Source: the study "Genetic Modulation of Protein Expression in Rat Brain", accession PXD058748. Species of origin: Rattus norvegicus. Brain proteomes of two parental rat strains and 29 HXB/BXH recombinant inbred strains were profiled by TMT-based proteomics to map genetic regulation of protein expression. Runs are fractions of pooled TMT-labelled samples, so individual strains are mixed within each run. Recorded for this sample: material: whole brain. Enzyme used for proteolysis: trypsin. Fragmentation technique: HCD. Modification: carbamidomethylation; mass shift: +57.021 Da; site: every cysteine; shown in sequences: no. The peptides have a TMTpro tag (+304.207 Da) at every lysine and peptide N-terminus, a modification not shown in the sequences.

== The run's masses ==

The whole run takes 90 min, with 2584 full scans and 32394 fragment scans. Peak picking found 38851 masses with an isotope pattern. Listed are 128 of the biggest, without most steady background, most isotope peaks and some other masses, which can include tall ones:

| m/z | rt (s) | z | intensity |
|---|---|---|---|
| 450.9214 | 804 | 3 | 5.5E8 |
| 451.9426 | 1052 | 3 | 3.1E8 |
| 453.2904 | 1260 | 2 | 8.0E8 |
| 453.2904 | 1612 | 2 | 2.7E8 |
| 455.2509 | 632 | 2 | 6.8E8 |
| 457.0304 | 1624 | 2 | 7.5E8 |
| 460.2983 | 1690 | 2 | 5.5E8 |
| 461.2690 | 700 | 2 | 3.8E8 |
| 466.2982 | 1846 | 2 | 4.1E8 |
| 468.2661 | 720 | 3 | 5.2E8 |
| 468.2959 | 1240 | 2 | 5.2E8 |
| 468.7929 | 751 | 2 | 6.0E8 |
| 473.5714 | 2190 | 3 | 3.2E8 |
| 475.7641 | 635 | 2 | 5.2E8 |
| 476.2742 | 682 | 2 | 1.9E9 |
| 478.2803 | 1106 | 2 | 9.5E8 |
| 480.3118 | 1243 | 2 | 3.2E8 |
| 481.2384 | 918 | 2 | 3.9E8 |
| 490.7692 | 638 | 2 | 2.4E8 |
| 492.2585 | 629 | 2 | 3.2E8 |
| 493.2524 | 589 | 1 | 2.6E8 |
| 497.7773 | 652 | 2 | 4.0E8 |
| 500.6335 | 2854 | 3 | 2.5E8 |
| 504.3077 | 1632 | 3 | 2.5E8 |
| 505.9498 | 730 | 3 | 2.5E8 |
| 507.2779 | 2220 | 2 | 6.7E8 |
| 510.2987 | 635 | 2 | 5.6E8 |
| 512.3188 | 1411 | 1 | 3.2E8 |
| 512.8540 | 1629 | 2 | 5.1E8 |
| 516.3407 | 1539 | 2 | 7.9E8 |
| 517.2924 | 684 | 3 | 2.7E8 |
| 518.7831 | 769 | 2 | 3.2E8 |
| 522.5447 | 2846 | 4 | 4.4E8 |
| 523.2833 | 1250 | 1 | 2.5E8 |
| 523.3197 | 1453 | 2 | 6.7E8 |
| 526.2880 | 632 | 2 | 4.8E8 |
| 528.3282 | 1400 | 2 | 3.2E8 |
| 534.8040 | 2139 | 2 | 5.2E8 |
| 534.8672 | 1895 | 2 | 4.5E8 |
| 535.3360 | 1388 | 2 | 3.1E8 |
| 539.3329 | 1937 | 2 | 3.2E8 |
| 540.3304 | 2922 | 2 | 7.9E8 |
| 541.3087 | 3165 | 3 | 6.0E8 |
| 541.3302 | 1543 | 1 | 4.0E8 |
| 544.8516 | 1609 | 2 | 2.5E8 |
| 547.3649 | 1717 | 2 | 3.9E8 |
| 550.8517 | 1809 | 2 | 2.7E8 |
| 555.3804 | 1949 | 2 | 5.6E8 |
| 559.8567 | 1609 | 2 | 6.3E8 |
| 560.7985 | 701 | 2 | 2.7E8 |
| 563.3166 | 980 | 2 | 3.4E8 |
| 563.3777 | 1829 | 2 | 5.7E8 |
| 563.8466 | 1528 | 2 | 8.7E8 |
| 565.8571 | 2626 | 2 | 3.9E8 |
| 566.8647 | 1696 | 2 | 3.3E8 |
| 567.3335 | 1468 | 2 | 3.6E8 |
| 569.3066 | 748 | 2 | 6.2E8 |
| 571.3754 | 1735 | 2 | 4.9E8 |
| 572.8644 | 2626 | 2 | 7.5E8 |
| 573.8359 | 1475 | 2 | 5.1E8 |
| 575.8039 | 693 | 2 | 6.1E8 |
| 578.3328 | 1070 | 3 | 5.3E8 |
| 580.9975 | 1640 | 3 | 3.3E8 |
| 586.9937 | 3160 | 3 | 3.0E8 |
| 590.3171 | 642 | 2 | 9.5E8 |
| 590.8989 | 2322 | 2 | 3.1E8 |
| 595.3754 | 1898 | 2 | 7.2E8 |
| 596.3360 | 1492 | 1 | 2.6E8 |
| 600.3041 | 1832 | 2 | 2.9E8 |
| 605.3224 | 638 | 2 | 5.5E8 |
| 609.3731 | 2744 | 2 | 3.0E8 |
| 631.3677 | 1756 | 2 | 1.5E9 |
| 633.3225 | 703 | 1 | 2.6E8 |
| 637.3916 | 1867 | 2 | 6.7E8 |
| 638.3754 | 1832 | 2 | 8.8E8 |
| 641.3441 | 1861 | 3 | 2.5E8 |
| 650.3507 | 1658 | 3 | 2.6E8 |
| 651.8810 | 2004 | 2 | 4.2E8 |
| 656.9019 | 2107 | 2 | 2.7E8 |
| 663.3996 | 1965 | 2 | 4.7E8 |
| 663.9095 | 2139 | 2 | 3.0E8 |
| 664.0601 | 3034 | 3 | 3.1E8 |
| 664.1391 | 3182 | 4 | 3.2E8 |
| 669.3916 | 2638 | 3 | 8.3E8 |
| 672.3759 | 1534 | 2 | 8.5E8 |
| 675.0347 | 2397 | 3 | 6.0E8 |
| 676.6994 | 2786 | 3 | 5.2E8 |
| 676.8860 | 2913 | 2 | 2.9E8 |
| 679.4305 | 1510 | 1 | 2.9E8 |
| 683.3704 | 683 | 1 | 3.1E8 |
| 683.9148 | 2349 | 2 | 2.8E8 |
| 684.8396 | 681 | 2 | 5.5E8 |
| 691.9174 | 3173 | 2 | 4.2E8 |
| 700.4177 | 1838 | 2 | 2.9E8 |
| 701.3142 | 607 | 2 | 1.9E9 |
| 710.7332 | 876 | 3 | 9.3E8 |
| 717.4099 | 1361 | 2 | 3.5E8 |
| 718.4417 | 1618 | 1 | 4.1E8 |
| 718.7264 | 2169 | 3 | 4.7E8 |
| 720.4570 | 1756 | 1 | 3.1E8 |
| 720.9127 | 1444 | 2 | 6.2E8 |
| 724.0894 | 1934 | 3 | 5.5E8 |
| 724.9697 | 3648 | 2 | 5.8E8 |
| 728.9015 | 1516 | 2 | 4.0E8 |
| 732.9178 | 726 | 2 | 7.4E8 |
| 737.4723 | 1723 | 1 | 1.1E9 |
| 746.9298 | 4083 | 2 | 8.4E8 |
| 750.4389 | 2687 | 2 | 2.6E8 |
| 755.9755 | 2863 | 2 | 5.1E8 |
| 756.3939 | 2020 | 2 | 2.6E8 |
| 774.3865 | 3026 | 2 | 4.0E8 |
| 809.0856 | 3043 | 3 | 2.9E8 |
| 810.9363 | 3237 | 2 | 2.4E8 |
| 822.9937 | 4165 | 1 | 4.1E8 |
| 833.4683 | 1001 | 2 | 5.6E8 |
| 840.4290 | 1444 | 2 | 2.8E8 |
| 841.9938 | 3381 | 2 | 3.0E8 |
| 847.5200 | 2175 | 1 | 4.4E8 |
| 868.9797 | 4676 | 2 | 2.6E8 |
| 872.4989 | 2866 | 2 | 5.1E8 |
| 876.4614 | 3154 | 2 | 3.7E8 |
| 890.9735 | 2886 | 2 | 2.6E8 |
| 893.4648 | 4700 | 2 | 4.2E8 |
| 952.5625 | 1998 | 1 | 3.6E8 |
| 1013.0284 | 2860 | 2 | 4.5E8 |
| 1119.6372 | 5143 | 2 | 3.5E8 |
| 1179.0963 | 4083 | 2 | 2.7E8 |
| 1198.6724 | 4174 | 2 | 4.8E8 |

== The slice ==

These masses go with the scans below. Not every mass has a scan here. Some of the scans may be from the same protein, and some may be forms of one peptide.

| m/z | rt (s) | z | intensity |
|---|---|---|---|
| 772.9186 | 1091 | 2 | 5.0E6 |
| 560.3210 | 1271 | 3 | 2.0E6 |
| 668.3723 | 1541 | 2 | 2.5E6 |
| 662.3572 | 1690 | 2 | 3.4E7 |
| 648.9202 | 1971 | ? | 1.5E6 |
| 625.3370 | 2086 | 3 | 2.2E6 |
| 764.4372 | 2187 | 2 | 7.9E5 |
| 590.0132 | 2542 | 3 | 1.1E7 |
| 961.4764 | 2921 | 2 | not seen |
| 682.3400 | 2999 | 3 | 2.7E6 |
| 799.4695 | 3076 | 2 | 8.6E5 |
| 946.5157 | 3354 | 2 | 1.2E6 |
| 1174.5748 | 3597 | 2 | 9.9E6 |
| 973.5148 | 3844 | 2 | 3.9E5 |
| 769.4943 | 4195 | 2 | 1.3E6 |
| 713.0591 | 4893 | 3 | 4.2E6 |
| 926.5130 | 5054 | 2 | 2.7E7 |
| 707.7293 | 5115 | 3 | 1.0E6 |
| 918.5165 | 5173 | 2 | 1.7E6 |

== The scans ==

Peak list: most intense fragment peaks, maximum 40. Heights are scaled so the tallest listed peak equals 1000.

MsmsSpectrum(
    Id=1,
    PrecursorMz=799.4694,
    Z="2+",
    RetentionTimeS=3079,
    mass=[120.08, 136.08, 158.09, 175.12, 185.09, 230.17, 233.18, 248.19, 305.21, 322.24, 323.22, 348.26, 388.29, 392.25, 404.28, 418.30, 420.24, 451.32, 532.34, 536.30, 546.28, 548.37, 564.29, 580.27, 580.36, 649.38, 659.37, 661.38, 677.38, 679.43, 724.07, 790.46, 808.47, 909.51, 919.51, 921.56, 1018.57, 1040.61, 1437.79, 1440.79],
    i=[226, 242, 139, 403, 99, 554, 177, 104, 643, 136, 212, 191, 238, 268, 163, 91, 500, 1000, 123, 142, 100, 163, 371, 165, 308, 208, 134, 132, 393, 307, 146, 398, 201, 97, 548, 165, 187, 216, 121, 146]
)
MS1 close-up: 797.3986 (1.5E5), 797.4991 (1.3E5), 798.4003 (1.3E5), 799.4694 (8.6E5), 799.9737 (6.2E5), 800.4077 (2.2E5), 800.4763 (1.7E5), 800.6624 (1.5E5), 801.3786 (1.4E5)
Possible sequences:
  DGSLLEVEK: confident
Source protein: TANK-binding kinase 1-binding protein 1 (Tbkbp1, Q6DG50)
Ion assignments: 305.21 intact tag, 392.25 a1, 420.24 b1, 451.32 y1, 536.30 a3, 546.28 b3-H2O, 564.29 b3, 580.36 y2, 649.38 a4, 659.37 b4-H2O, 677.38 b4, 679.43 y3, 790.46 b5, 808.47 y4, 919.51 b6, 921.56 y5, 1018.57 b7

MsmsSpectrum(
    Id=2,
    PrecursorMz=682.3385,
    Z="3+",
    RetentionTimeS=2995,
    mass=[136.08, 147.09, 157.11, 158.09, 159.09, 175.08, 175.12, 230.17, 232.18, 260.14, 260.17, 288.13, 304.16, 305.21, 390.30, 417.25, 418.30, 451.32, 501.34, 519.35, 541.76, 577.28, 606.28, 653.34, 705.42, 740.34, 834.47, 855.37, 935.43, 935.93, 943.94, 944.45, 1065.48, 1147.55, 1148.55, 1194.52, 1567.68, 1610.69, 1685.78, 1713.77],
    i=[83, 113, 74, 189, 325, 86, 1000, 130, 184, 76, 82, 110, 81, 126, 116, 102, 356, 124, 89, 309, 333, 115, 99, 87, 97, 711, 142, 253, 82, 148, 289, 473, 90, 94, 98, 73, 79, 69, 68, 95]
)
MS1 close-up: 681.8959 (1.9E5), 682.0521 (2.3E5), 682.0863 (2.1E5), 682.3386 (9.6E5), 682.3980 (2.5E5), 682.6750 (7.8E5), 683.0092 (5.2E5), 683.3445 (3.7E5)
Possible sequences:
  LTWEEARDYCLER: confident
Source protein: Brevican core protein (Bcan, P55068)
Ion assignments: 136.08 imm(Y), 157.11 y1-H2O, 158.09 y1-NH3, 159.09 imm(W), 175.12 y1, 260.14 int(TW-CO), 288.13 int(TW), 304.16 y2, 305.21 intact tag, 390.30 a1, 417.25 y3, 418.30 b1, 501.34 b2-H2O, 519.35 b2, 541.76 y8++, 577.28 y4, 606.28 y9++, 653.34 b8++, 705.42 b3, 740.34 y5, 834.47 b4, 855.37 y6, 1065.48 y8-NH3, 1194.52 y9-NH3, 1610.69 y12-NH3

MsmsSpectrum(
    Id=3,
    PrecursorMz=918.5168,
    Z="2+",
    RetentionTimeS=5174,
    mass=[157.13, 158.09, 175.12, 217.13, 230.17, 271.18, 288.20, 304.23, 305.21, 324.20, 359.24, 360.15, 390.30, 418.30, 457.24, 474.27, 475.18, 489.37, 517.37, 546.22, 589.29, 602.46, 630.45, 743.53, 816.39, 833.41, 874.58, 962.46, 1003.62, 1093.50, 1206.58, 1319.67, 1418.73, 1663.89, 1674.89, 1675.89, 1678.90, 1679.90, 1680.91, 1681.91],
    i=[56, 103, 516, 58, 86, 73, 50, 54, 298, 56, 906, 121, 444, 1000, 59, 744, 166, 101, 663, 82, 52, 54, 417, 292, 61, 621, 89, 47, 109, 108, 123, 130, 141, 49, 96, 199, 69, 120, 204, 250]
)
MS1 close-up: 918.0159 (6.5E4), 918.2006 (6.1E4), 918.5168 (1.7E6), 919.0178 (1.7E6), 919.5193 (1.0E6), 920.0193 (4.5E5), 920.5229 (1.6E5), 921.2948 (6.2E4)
Possible sequences:
  LVILMEPFDDALR: confident
Source protein: Long-chain-fatty-acid--CoA ligase 6 (Acsl6, P33124)
Ion assignments: 158.09 y1-NH3, 175.12 y1, 271.18 y2-NH3, 288.20 y2, 305.21 intact tag, 359.24 y3, 360.15 int(PFD), 390.30 a1, 418.30 b1, 457.24 y4-NH3, 474.27 y4, 475.18 int(PFDD), 489.37 a2, 517.37 b2, 546.22 int(PFDDA), 589.29 y5, 602.46 a3, 630.45 b3, 743.53 b4, 816.39 y7-NH3, 833.41 y7, 874.58 b5, 962.46 y8, 1003.62 b6, 1093.50 y9, 1206.58 y10, 1319.67 y11, 1418.73 y12

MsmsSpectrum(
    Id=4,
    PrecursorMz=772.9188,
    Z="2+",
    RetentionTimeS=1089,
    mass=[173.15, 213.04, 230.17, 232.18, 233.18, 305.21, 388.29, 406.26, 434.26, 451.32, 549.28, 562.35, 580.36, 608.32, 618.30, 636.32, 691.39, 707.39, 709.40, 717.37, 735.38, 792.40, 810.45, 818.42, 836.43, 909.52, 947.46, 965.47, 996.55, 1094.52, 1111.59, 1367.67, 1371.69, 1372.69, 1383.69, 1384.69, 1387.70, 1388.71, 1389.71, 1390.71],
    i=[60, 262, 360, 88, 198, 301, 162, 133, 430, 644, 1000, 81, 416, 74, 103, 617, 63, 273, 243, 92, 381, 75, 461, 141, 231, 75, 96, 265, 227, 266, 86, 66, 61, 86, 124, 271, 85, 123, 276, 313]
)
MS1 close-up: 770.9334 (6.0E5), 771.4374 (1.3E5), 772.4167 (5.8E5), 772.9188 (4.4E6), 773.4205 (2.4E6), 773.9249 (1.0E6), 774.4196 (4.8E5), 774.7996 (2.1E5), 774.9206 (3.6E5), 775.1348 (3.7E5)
Possible sequences:
  EDSVTEEK: confident
Source protein: Zinc finger FYVE domain-containing protein (Zfyve9, A6JYW0)
Ion assignments: 305.21 intact tag, 406.26 a1, 434.26 b1, 451.32 y1, 549.28 b2, 562.35 y2-H2O, 580.36 y2, 608.32 a3, 618.30 b3-H2O, 636.32 b3, 691.39 y3-H2O, 707.39 a4, 709.40 y3, 717.37 b4-H2O, 735.38 b4, 810.45 y4, 818.42 b5-H2O, 836.43 b5, 909.52 y5, 947.46 b6-H2O, 965.47 b6, 996.55 y6, 1094.52 b7, 1111.59 y7

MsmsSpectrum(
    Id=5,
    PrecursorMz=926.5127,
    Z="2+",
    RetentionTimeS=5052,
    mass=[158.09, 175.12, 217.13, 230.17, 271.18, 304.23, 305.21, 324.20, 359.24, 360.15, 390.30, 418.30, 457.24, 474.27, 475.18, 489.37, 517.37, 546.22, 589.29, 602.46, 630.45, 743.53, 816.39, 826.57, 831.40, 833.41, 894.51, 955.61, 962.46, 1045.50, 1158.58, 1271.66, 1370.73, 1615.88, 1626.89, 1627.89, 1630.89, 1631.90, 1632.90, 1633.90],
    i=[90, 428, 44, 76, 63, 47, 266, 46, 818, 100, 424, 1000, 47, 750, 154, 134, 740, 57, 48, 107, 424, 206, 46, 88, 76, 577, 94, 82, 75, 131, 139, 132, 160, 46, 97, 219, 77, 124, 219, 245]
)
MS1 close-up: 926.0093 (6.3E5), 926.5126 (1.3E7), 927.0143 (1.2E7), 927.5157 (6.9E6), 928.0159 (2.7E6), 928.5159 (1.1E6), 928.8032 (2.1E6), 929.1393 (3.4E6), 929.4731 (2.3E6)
Against scan 3, the neutral mass is about 15.99 Da heavier. Shared peaks include scan 3's b3, b4, y1, y3, y4, y5, y7 and y8.
Possible sequences:
  LVILM[Oxidation]EPFDDALR: confident
Source protein: Long-chain-fatty-acid--CoA ligase 6 (Acsl6, P33124)
Ion assignments: 158.09 y1-NH3, 175.12 y1, 271.18 y2-NH3, 305.21 intact tag, 359.24 y3, 360.15 int(PFD), 390.30 a1, 418.30 b1, 457.24 y4-NH3, 474.27 y4, 475.18 int(PFDD), 489.37 a2, 517.37 b2, 546.22 int(PFDDA), 589.29 y5, 602.46 a3, 630.45 b3, 743.53 b4, 816.39 y7-NH3, 826.57 b5-CH4SO, 833.41 y7, 894.51 prec-CH4SO++, 955.61 b6-CH4SO, 962.46 y8, 1045.50 y9-CH4SO, 1158.58 y10-CH4SO, 1271.66 y11-CH4SO, 1370.73 y12-CH4SO

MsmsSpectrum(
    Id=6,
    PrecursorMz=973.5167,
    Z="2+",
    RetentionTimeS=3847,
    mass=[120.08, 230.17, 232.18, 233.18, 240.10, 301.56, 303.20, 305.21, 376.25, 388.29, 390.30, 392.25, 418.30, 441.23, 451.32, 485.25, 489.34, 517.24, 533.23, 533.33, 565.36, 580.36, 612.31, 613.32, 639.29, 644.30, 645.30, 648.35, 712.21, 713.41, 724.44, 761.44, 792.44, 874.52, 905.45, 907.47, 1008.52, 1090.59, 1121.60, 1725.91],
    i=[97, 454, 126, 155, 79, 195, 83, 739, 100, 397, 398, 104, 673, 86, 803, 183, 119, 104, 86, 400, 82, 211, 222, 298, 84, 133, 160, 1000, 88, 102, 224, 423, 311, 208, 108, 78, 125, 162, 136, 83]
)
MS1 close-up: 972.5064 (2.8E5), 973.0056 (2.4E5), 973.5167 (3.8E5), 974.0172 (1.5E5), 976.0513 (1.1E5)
Possible sequences:
  LDDILTDM[Oxidation]EEK: confident
Source protein: 5-phosphohydroxy-L-lysine phospho-lyase (Phykpl, A0A8J8XD81)
Ion assignments: 305.21 intact tag, 390.30 a1, 418.30 b1, 451.32 y1, 533.33 b2, 580.36 y2, 648.35 b3, 761.44 b4, 792.44 y4-CH4SO, 874.52 b5, 907.47 y5-CH4SO, 1008.52 y6-CH4SO, 1090.59 b7, 1121.60 y7-CH4SO

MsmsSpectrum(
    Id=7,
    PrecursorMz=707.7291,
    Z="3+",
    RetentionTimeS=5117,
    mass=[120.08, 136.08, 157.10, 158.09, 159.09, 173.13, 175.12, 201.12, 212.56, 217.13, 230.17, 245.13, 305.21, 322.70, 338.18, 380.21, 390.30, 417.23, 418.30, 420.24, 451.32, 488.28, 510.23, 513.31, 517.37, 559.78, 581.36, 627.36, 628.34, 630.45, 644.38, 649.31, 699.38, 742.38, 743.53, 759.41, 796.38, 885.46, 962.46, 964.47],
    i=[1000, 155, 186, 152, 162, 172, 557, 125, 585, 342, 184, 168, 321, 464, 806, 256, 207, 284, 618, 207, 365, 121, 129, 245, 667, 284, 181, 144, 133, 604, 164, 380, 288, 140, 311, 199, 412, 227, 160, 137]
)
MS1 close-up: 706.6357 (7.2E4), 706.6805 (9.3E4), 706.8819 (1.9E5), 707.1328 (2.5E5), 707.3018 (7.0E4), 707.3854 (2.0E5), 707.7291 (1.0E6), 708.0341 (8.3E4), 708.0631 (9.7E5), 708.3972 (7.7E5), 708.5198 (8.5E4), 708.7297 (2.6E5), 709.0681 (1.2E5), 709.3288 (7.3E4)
Compared with scan 3, this peptide measures about 285.15 Da heavier. The peaks in common include that scan's b1, b2, b3, b4 and y1. Shifted by that mass: that scan's y3 to 644.38 (y5 here), y4 to 759.41 (y6 here).
Possible sequences:
  LVILMEPFDDALRER: confident
Source protein: Long-chain-fatty-acid--CoA ligase 6 (Acsl6, P33124)
Ion assignments: 120.08 imm(F), 158.09 y1-NH3, 175.12 y1, 217.13 int(PF-CO), 245.13 int(PF), 305.21 intact tag, 322.70 y5++, 380.21 y6++, 390.30 a1, 418.30 b1, 517.37 b2, 559.78 y9++, 627.36 y5-NH3, 630.45 b3, 644.38 y5, 742.38 y6-NH3, 743.53 b4, 759.41 y6

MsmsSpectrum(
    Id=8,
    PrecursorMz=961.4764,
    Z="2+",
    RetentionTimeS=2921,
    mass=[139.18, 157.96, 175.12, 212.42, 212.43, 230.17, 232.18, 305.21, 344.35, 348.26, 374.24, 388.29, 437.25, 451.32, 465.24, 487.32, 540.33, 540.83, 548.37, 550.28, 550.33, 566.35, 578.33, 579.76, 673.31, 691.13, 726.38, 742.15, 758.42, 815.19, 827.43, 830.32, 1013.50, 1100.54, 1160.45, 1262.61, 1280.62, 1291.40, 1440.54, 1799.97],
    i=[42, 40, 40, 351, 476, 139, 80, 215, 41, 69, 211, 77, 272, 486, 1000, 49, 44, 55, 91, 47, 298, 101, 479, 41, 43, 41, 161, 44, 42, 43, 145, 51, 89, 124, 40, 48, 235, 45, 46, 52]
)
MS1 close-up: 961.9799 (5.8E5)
Possible sequences:
  CIPM[Oxidation]SWTCDK: confident
Source protein: Prolow-density lipoprotein receptor-related protein 1 (Lrp1, G3V928)
Ion assignments: 305.21 intact tag, 437.25 a1, 451.32 y1, 465.24 b1, 550.33 a2, 566.35 y2, 578.33 b2, 726.38 y3, 758.42 b4-CH4SO, 827.43 y4, 1013.50 y5, 1100.54 y6, 1280.62 y8-CH4SO

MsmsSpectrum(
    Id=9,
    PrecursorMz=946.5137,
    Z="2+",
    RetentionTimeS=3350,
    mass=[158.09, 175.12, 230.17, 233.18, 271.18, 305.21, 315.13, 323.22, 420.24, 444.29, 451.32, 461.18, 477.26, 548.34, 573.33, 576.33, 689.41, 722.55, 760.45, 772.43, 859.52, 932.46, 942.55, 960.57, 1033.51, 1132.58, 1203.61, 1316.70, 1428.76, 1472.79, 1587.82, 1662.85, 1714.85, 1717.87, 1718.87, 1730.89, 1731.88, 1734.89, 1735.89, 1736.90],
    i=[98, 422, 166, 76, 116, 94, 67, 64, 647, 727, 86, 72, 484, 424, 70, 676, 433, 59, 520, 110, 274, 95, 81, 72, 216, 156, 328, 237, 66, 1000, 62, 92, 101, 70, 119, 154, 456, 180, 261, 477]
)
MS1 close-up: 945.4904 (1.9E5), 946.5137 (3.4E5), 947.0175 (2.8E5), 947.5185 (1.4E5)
Possible sequences:
  DGVLAVTCAQEGVIR: confident
Source protein: Acyl-coenzyme A thioesterase 8 (Acot8, Q8VHK0)
Ion assignments: 158.09 y1-NH3, 175.12 y1, 271.18 y2-NH3, 305.21 intact tag, 315.13 int(QEG), 420.24 b1, 444.29 y4, 461.18 int(TCAQ), 477.26 b2, 548.34 a3, 573.33 y5, 576.33 b3, 689.41 b4, 760.45 b5, 772.43 y7, 859.52 b6, 932.46 y8, 942.55 b7-H2O, 960.57 b7, 1033.51 y9, 1132.58 y10, 1203.61 y11, 1316.70 y12, 1472.79 y14

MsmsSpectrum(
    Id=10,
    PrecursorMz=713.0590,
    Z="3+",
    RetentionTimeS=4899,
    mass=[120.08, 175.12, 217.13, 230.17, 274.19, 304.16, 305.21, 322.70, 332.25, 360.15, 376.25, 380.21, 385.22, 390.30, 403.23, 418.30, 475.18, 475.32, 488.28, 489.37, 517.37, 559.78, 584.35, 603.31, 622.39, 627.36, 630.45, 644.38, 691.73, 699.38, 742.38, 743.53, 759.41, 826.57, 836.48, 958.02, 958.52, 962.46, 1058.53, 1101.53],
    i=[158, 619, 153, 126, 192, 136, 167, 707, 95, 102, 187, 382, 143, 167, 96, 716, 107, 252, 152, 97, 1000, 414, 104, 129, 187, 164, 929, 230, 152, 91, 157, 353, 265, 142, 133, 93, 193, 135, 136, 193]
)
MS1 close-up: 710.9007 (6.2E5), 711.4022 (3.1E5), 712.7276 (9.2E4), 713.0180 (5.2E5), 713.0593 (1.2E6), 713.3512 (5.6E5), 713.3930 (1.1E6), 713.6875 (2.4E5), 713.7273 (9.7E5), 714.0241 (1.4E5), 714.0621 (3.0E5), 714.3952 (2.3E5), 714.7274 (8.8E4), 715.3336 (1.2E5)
Relative to scan 7, this peptide measures about 15.99 Da heavier. The peaks in common include that scan's b3, b4, y1, y5, y5++, y6, y6++ and y9++.
Possible sequences:
  LVILM[Oxidation]EPFDDALRER: confident
Source protein: Long-chain-fatty-acid--CoA ligase 6 (Acsl6, P33124)
Ion assignments: 120.08 imm(F), 175.12 y1, 304.16 y2, 305.21 intact tag, 322.70 y5++, 360.15 int(PFD), 380.21 y6++, 390.30 a1, 418.30 b1, 475.18 int(PFDD), 489.37 a2, 517.37 b2, 559.78 y9++, 627.36 y5-NH3, 630.45 b3, 644.38 y5, 691.73 prec-CH4SO+++, 742.38 y6-NH3, 743.53 b4, 759.41 y6, 826.57 b5-CH4SO, 1101.53 y9-NH3

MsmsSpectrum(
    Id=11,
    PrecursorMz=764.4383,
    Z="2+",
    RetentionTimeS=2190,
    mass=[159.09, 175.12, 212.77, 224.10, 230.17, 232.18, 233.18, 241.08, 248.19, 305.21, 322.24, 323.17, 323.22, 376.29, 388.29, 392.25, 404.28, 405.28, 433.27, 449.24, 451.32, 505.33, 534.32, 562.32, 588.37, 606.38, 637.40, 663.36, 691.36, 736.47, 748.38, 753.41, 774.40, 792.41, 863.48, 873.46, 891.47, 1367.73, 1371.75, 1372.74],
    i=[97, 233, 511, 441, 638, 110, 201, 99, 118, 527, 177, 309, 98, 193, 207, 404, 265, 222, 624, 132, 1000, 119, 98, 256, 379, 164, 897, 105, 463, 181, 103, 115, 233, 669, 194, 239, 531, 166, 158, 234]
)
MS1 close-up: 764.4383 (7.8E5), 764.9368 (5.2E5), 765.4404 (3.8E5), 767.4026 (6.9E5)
Possible sequences:
  QEETVWK: confident
Source protein: PNMA family member 8A (Pnma8a, A0ABK0LV36)
Ion assignments: 159.09 imm(W), 305.21 intact tag, 405.28 a1, 433.27 b1, 451.32 y1, 534.32 a2, 562.32 b2, 637.40 y2, 663.36 a3, 691.36 b3, 736.47 y3, 774.40 b4-H2O, 792.41 b4, 863.48 a5, 873.46 b5-H2O, 891.47 b5

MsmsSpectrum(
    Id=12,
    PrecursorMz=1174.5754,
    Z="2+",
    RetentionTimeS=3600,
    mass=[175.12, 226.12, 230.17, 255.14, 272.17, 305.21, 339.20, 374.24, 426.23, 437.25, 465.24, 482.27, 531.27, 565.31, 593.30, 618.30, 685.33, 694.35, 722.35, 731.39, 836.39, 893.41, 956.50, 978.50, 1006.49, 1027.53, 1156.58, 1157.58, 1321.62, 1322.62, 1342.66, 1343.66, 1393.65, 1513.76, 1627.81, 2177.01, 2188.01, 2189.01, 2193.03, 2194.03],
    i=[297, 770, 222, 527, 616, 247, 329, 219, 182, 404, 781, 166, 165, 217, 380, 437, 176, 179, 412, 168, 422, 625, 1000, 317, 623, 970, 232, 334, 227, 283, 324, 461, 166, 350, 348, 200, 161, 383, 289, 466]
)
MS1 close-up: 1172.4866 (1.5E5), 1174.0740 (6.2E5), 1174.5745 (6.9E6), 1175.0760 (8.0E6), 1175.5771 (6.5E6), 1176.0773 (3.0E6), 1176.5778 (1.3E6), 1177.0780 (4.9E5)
Possible sequences:
  CQENGLWEAPQISCVPR: confident
Source protein: Brevican core protein (Bcan, P55068)
Ion assignments: 175.12 y1, 226.12 int(PQ), 255.14 y2-NH3, 272.17 y2, 305.21 intact tag, 339.20 int(PQI), 426.23 int(PQIS), 437.25 a1, 465.24 b1, 531.27 y4, 565.31 a2, 593.30 b2, 618.30 y5, 685.33 int(PQISCV), 694.35 a3, 722.35 b3, 731.39 y6, 836.39 b4, 893.41 b5, 956.50 y8, 978.50 a6, 1006.49 b6, 1027.53 y9, 1156.58 y10, 1321.62 b8, 1322.62 b8 M+1, 1342.66 y11, 1343.66 y11 M+1

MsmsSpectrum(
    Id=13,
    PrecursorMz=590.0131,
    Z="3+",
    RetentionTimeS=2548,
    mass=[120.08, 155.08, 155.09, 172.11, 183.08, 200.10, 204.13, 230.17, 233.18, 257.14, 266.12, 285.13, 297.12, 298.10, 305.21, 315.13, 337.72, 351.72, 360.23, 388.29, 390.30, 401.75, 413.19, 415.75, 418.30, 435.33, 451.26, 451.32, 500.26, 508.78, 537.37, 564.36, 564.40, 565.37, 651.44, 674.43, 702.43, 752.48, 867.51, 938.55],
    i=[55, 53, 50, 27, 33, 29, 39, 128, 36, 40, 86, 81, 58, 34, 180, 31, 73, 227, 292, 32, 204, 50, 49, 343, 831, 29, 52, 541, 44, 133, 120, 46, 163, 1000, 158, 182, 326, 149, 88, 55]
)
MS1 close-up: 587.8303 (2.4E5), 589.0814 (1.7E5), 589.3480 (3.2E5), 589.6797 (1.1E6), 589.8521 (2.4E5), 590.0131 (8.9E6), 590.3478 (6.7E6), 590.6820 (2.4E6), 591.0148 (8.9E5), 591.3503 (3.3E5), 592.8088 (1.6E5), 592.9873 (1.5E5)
Possible sequences:
  IFHQADTSLK: confident
Source protein: Long-chain-fatty-acid--CoA ligase 6 (Acsl6, P33124)
Ion assignments: 120.08 imm(F), 172.11 int(QA-CO), 200.10 int(QA), 257.14 int(FH-CO), 266.12 int(HQ), 285.13 int(FH), 305.21 intact tag, 315.13 int(QAD), 351.72 b3++, 390.30 a1, 413.19 int(FHQ), 415.75 b4++, 418.30 b1, 451.26 b5++, 451.32 y1, 500.26 b6-NH3++, 508.78 b6++, 537.37 a2, 564.40 y2, 565.37 b2, 651.44 y3, 674.43 a3, 702.43 b3, 752.48 y4, 867.51 y5, 938.55 y6

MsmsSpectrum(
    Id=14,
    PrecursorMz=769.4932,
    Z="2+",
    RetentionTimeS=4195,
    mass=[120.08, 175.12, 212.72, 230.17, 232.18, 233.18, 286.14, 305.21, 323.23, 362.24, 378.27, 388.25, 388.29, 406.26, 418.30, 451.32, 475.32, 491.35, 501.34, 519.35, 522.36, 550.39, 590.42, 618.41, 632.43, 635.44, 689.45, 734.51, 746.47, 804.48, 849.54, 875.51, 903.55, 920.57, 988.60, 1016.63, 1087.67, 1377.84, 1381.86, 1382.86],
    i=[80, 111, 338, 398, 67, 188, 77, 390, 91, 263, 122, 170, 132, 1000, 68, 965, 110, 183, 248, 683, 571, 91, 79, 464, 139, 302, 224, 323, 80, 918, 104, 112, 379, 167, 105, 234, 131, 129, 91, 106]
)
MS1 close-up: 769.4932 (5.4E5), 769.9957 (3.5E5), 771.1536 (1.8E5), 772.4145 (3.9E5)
Possible sequences:
  TIVADVLAK: confident
Source protein: Unconventional myosin-X (Myo10, D3ZJP6)
Ion assignments: 286.14 int(VAD), 305.21 intact tag, 378.27 a1, 406.26 b1, 451.32 y1, 491.35 a2, 501.34 b2-H2O, 519.35 b2, 522.36 y2, 590.42 a3, 618.41 b3, 635.44 y3, 689.45 b4, 734.51 y4, 804.48 b5, 849.54 y5, 903.55 b6, 920.57 y6, 1016.63 b7, 1087.67 b8

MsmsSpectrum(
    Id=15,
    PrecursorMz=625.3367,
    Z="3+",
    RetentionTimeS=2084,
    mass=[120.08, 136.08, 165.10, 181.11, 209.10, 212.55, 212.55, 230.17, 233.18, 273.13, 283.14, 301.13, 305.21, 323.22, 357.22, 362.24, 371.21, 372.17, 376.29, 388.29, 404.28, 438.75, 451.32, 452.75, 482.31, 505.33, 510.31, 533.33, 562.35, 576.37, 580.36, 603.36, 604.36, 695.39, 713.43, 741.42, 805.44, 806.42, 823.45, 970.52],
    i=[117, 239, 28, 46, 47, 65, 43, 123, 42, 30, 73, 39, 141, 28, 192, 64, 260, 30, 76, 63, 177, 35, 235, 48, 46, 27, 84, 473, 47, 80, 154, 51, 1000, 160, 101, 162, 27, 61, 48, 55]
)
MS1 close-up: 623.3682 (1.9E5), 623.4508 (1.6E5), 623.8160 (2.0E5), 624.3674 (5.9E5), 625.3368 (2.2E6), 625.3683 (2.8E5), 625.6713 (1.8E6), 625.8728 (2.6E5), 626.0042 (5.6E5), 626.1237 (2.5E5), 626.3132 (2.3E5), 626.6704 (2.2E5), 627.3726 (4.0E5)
Possible sequences:
  VEAHYFQDEK: confident
Source protein: Secretion regulating guanine nucleotide exchange factor (Sergef, A0A8I6AL11)
Ion assignments: 120.08 imm(F), 136.08 imm(Y), 181.11 int(AH-CO), 209.10 int(AH), 273.13 int(HY-CO), 301.13 int(HY), 305.21 intact tag, 371.21 b4++, 372.17 int(AHY), 376.29 a1, 404.28 b1, 451.32 y1, 452.75 b5++, 505.33 a2, 533.33 b2, 562.35 y2-H2O, 576.37 a3, 580.36 y2, 604.36 b3, 695.39 y3, 713.43 a4, 741.42 b4, 805.44 y4-H2O, 806.42 y4-NH3, 823.45 y4, 970.52 y5

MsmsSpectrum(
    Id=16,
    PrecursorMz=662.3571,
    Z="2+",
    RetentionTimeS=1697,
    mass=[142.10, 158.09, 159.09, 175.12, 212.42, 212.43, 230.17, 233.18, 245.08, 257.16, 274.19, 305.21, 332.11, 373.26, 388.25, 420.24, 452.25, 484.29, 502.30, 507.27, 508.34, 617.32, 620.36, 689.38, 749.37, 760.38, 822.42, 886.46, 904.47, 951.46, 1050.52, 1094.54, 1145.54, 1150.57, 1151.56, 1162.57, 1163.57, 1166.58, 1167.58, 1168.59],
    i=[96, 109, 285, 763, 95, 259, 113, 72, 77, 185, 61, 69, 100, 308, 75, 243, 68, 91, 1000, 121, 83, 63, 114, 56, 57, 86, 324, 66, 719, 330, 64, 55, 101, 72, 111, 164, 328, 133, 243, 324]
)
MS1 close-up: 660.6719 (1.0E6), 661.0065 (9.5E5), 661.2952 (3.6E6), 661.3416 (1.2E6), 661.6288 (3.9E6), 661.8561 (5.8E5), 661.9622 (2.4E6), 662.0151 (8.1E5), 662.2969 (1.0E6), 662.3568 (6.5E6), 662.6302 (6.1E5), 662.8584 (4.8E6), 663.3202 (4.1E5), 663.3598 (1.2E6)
Possible sequences:
  DSLSDEVVR: confident
Source protein: Hydroxysteroid dehydrogenase-like protein 2 (Hsdl2, Q4V8F9)
Ion assignments: 158.09 y1-NH3, 175.12 y1, 245.08 int(DE), 257.16 y2-NH3, 274.19 y2, 305.21 intact tag, 332.11 int(SDE), 373.26 y3, 420.24 b1, 484.29 y4-H2O, 502.30 y4, 507.27 b2, 617.32 y5, 620.36 b3, 689.38 b4-H2O, 822.42 b5, 886.46 y8-H2O, 904.47 y8, 951.46 b6, 1050.52 b7

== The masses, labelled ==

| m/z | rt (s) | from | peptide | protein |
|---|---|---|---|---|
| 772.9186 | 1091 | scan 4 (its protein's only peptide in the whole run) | EDSVTEEK | Zfyve9 (rests on one peptide) |
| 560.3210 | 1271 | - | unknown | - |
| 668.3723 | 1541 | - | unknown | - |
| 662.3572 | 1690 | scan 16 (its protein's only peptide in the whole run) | DSLSDEVVR | Hsdl2 (rests on one peptide) |
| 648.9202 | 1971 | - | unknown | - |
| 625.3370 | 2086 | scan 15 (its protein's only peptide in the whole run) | VEAHYFQDEK | Sergef (rests on one peptide) |
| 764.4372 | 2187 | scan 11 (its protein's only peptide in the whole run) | QEETVWK | Pnma8a (rests on one peptide) |
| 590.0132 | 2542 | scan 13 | IFHQADTSLK | Acsl6 |
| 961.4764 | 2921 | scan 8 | CIPM[Oxidation]SWTCDK | Lrp1 |
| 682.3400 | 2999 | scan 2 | LTWEEARDYCLER | Bcan |
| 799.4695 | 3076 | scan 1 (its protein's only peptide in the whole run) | DGSLLEVEK | Tbkbp1 (rests on one peptide) |
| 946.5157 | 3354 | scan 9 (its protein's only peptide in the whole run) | DGVLAVTCAQEGVIR | Acot8 (rests on one peptide) |
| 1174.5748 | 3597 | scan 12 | CQENGLWEAPQISCVPR | Bcan |
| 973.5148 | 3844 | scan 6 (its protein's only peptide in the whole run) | LDDILTDM[Oxidation]EEK | Phykpl (rests on one peptide) |
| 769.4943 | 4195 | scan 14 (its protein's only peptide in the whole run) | TIVADVLAK | Myo10 (rests on one peptide) |
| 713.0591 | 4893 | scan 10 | LVILM[Oxidation]EPFDDALRER | Acsl6 |
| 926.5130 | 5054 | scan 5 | LVILM[Oxidation]EPFDDALR | Acsl6 |
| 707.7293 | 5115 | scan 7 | LVILMEPFDDALRER | Acsl6 |
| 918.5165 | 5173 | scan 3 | LVILMEPFDDALR | Acsl6 |

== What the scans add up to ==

- Scans 2 and 12: 2 peptides of Brevican core protein (Bcan, P55068). These scans cover residues 267-279 and 834-850 of its 883 residues.
- Scans 3, 5, 7, 10 and 13: 3 peptides of Long-chain-fatty-acid--CoA ligase 6 (Acsl6, P33124). These scans cover residues 223-237 and 377-386 of its 697 residues.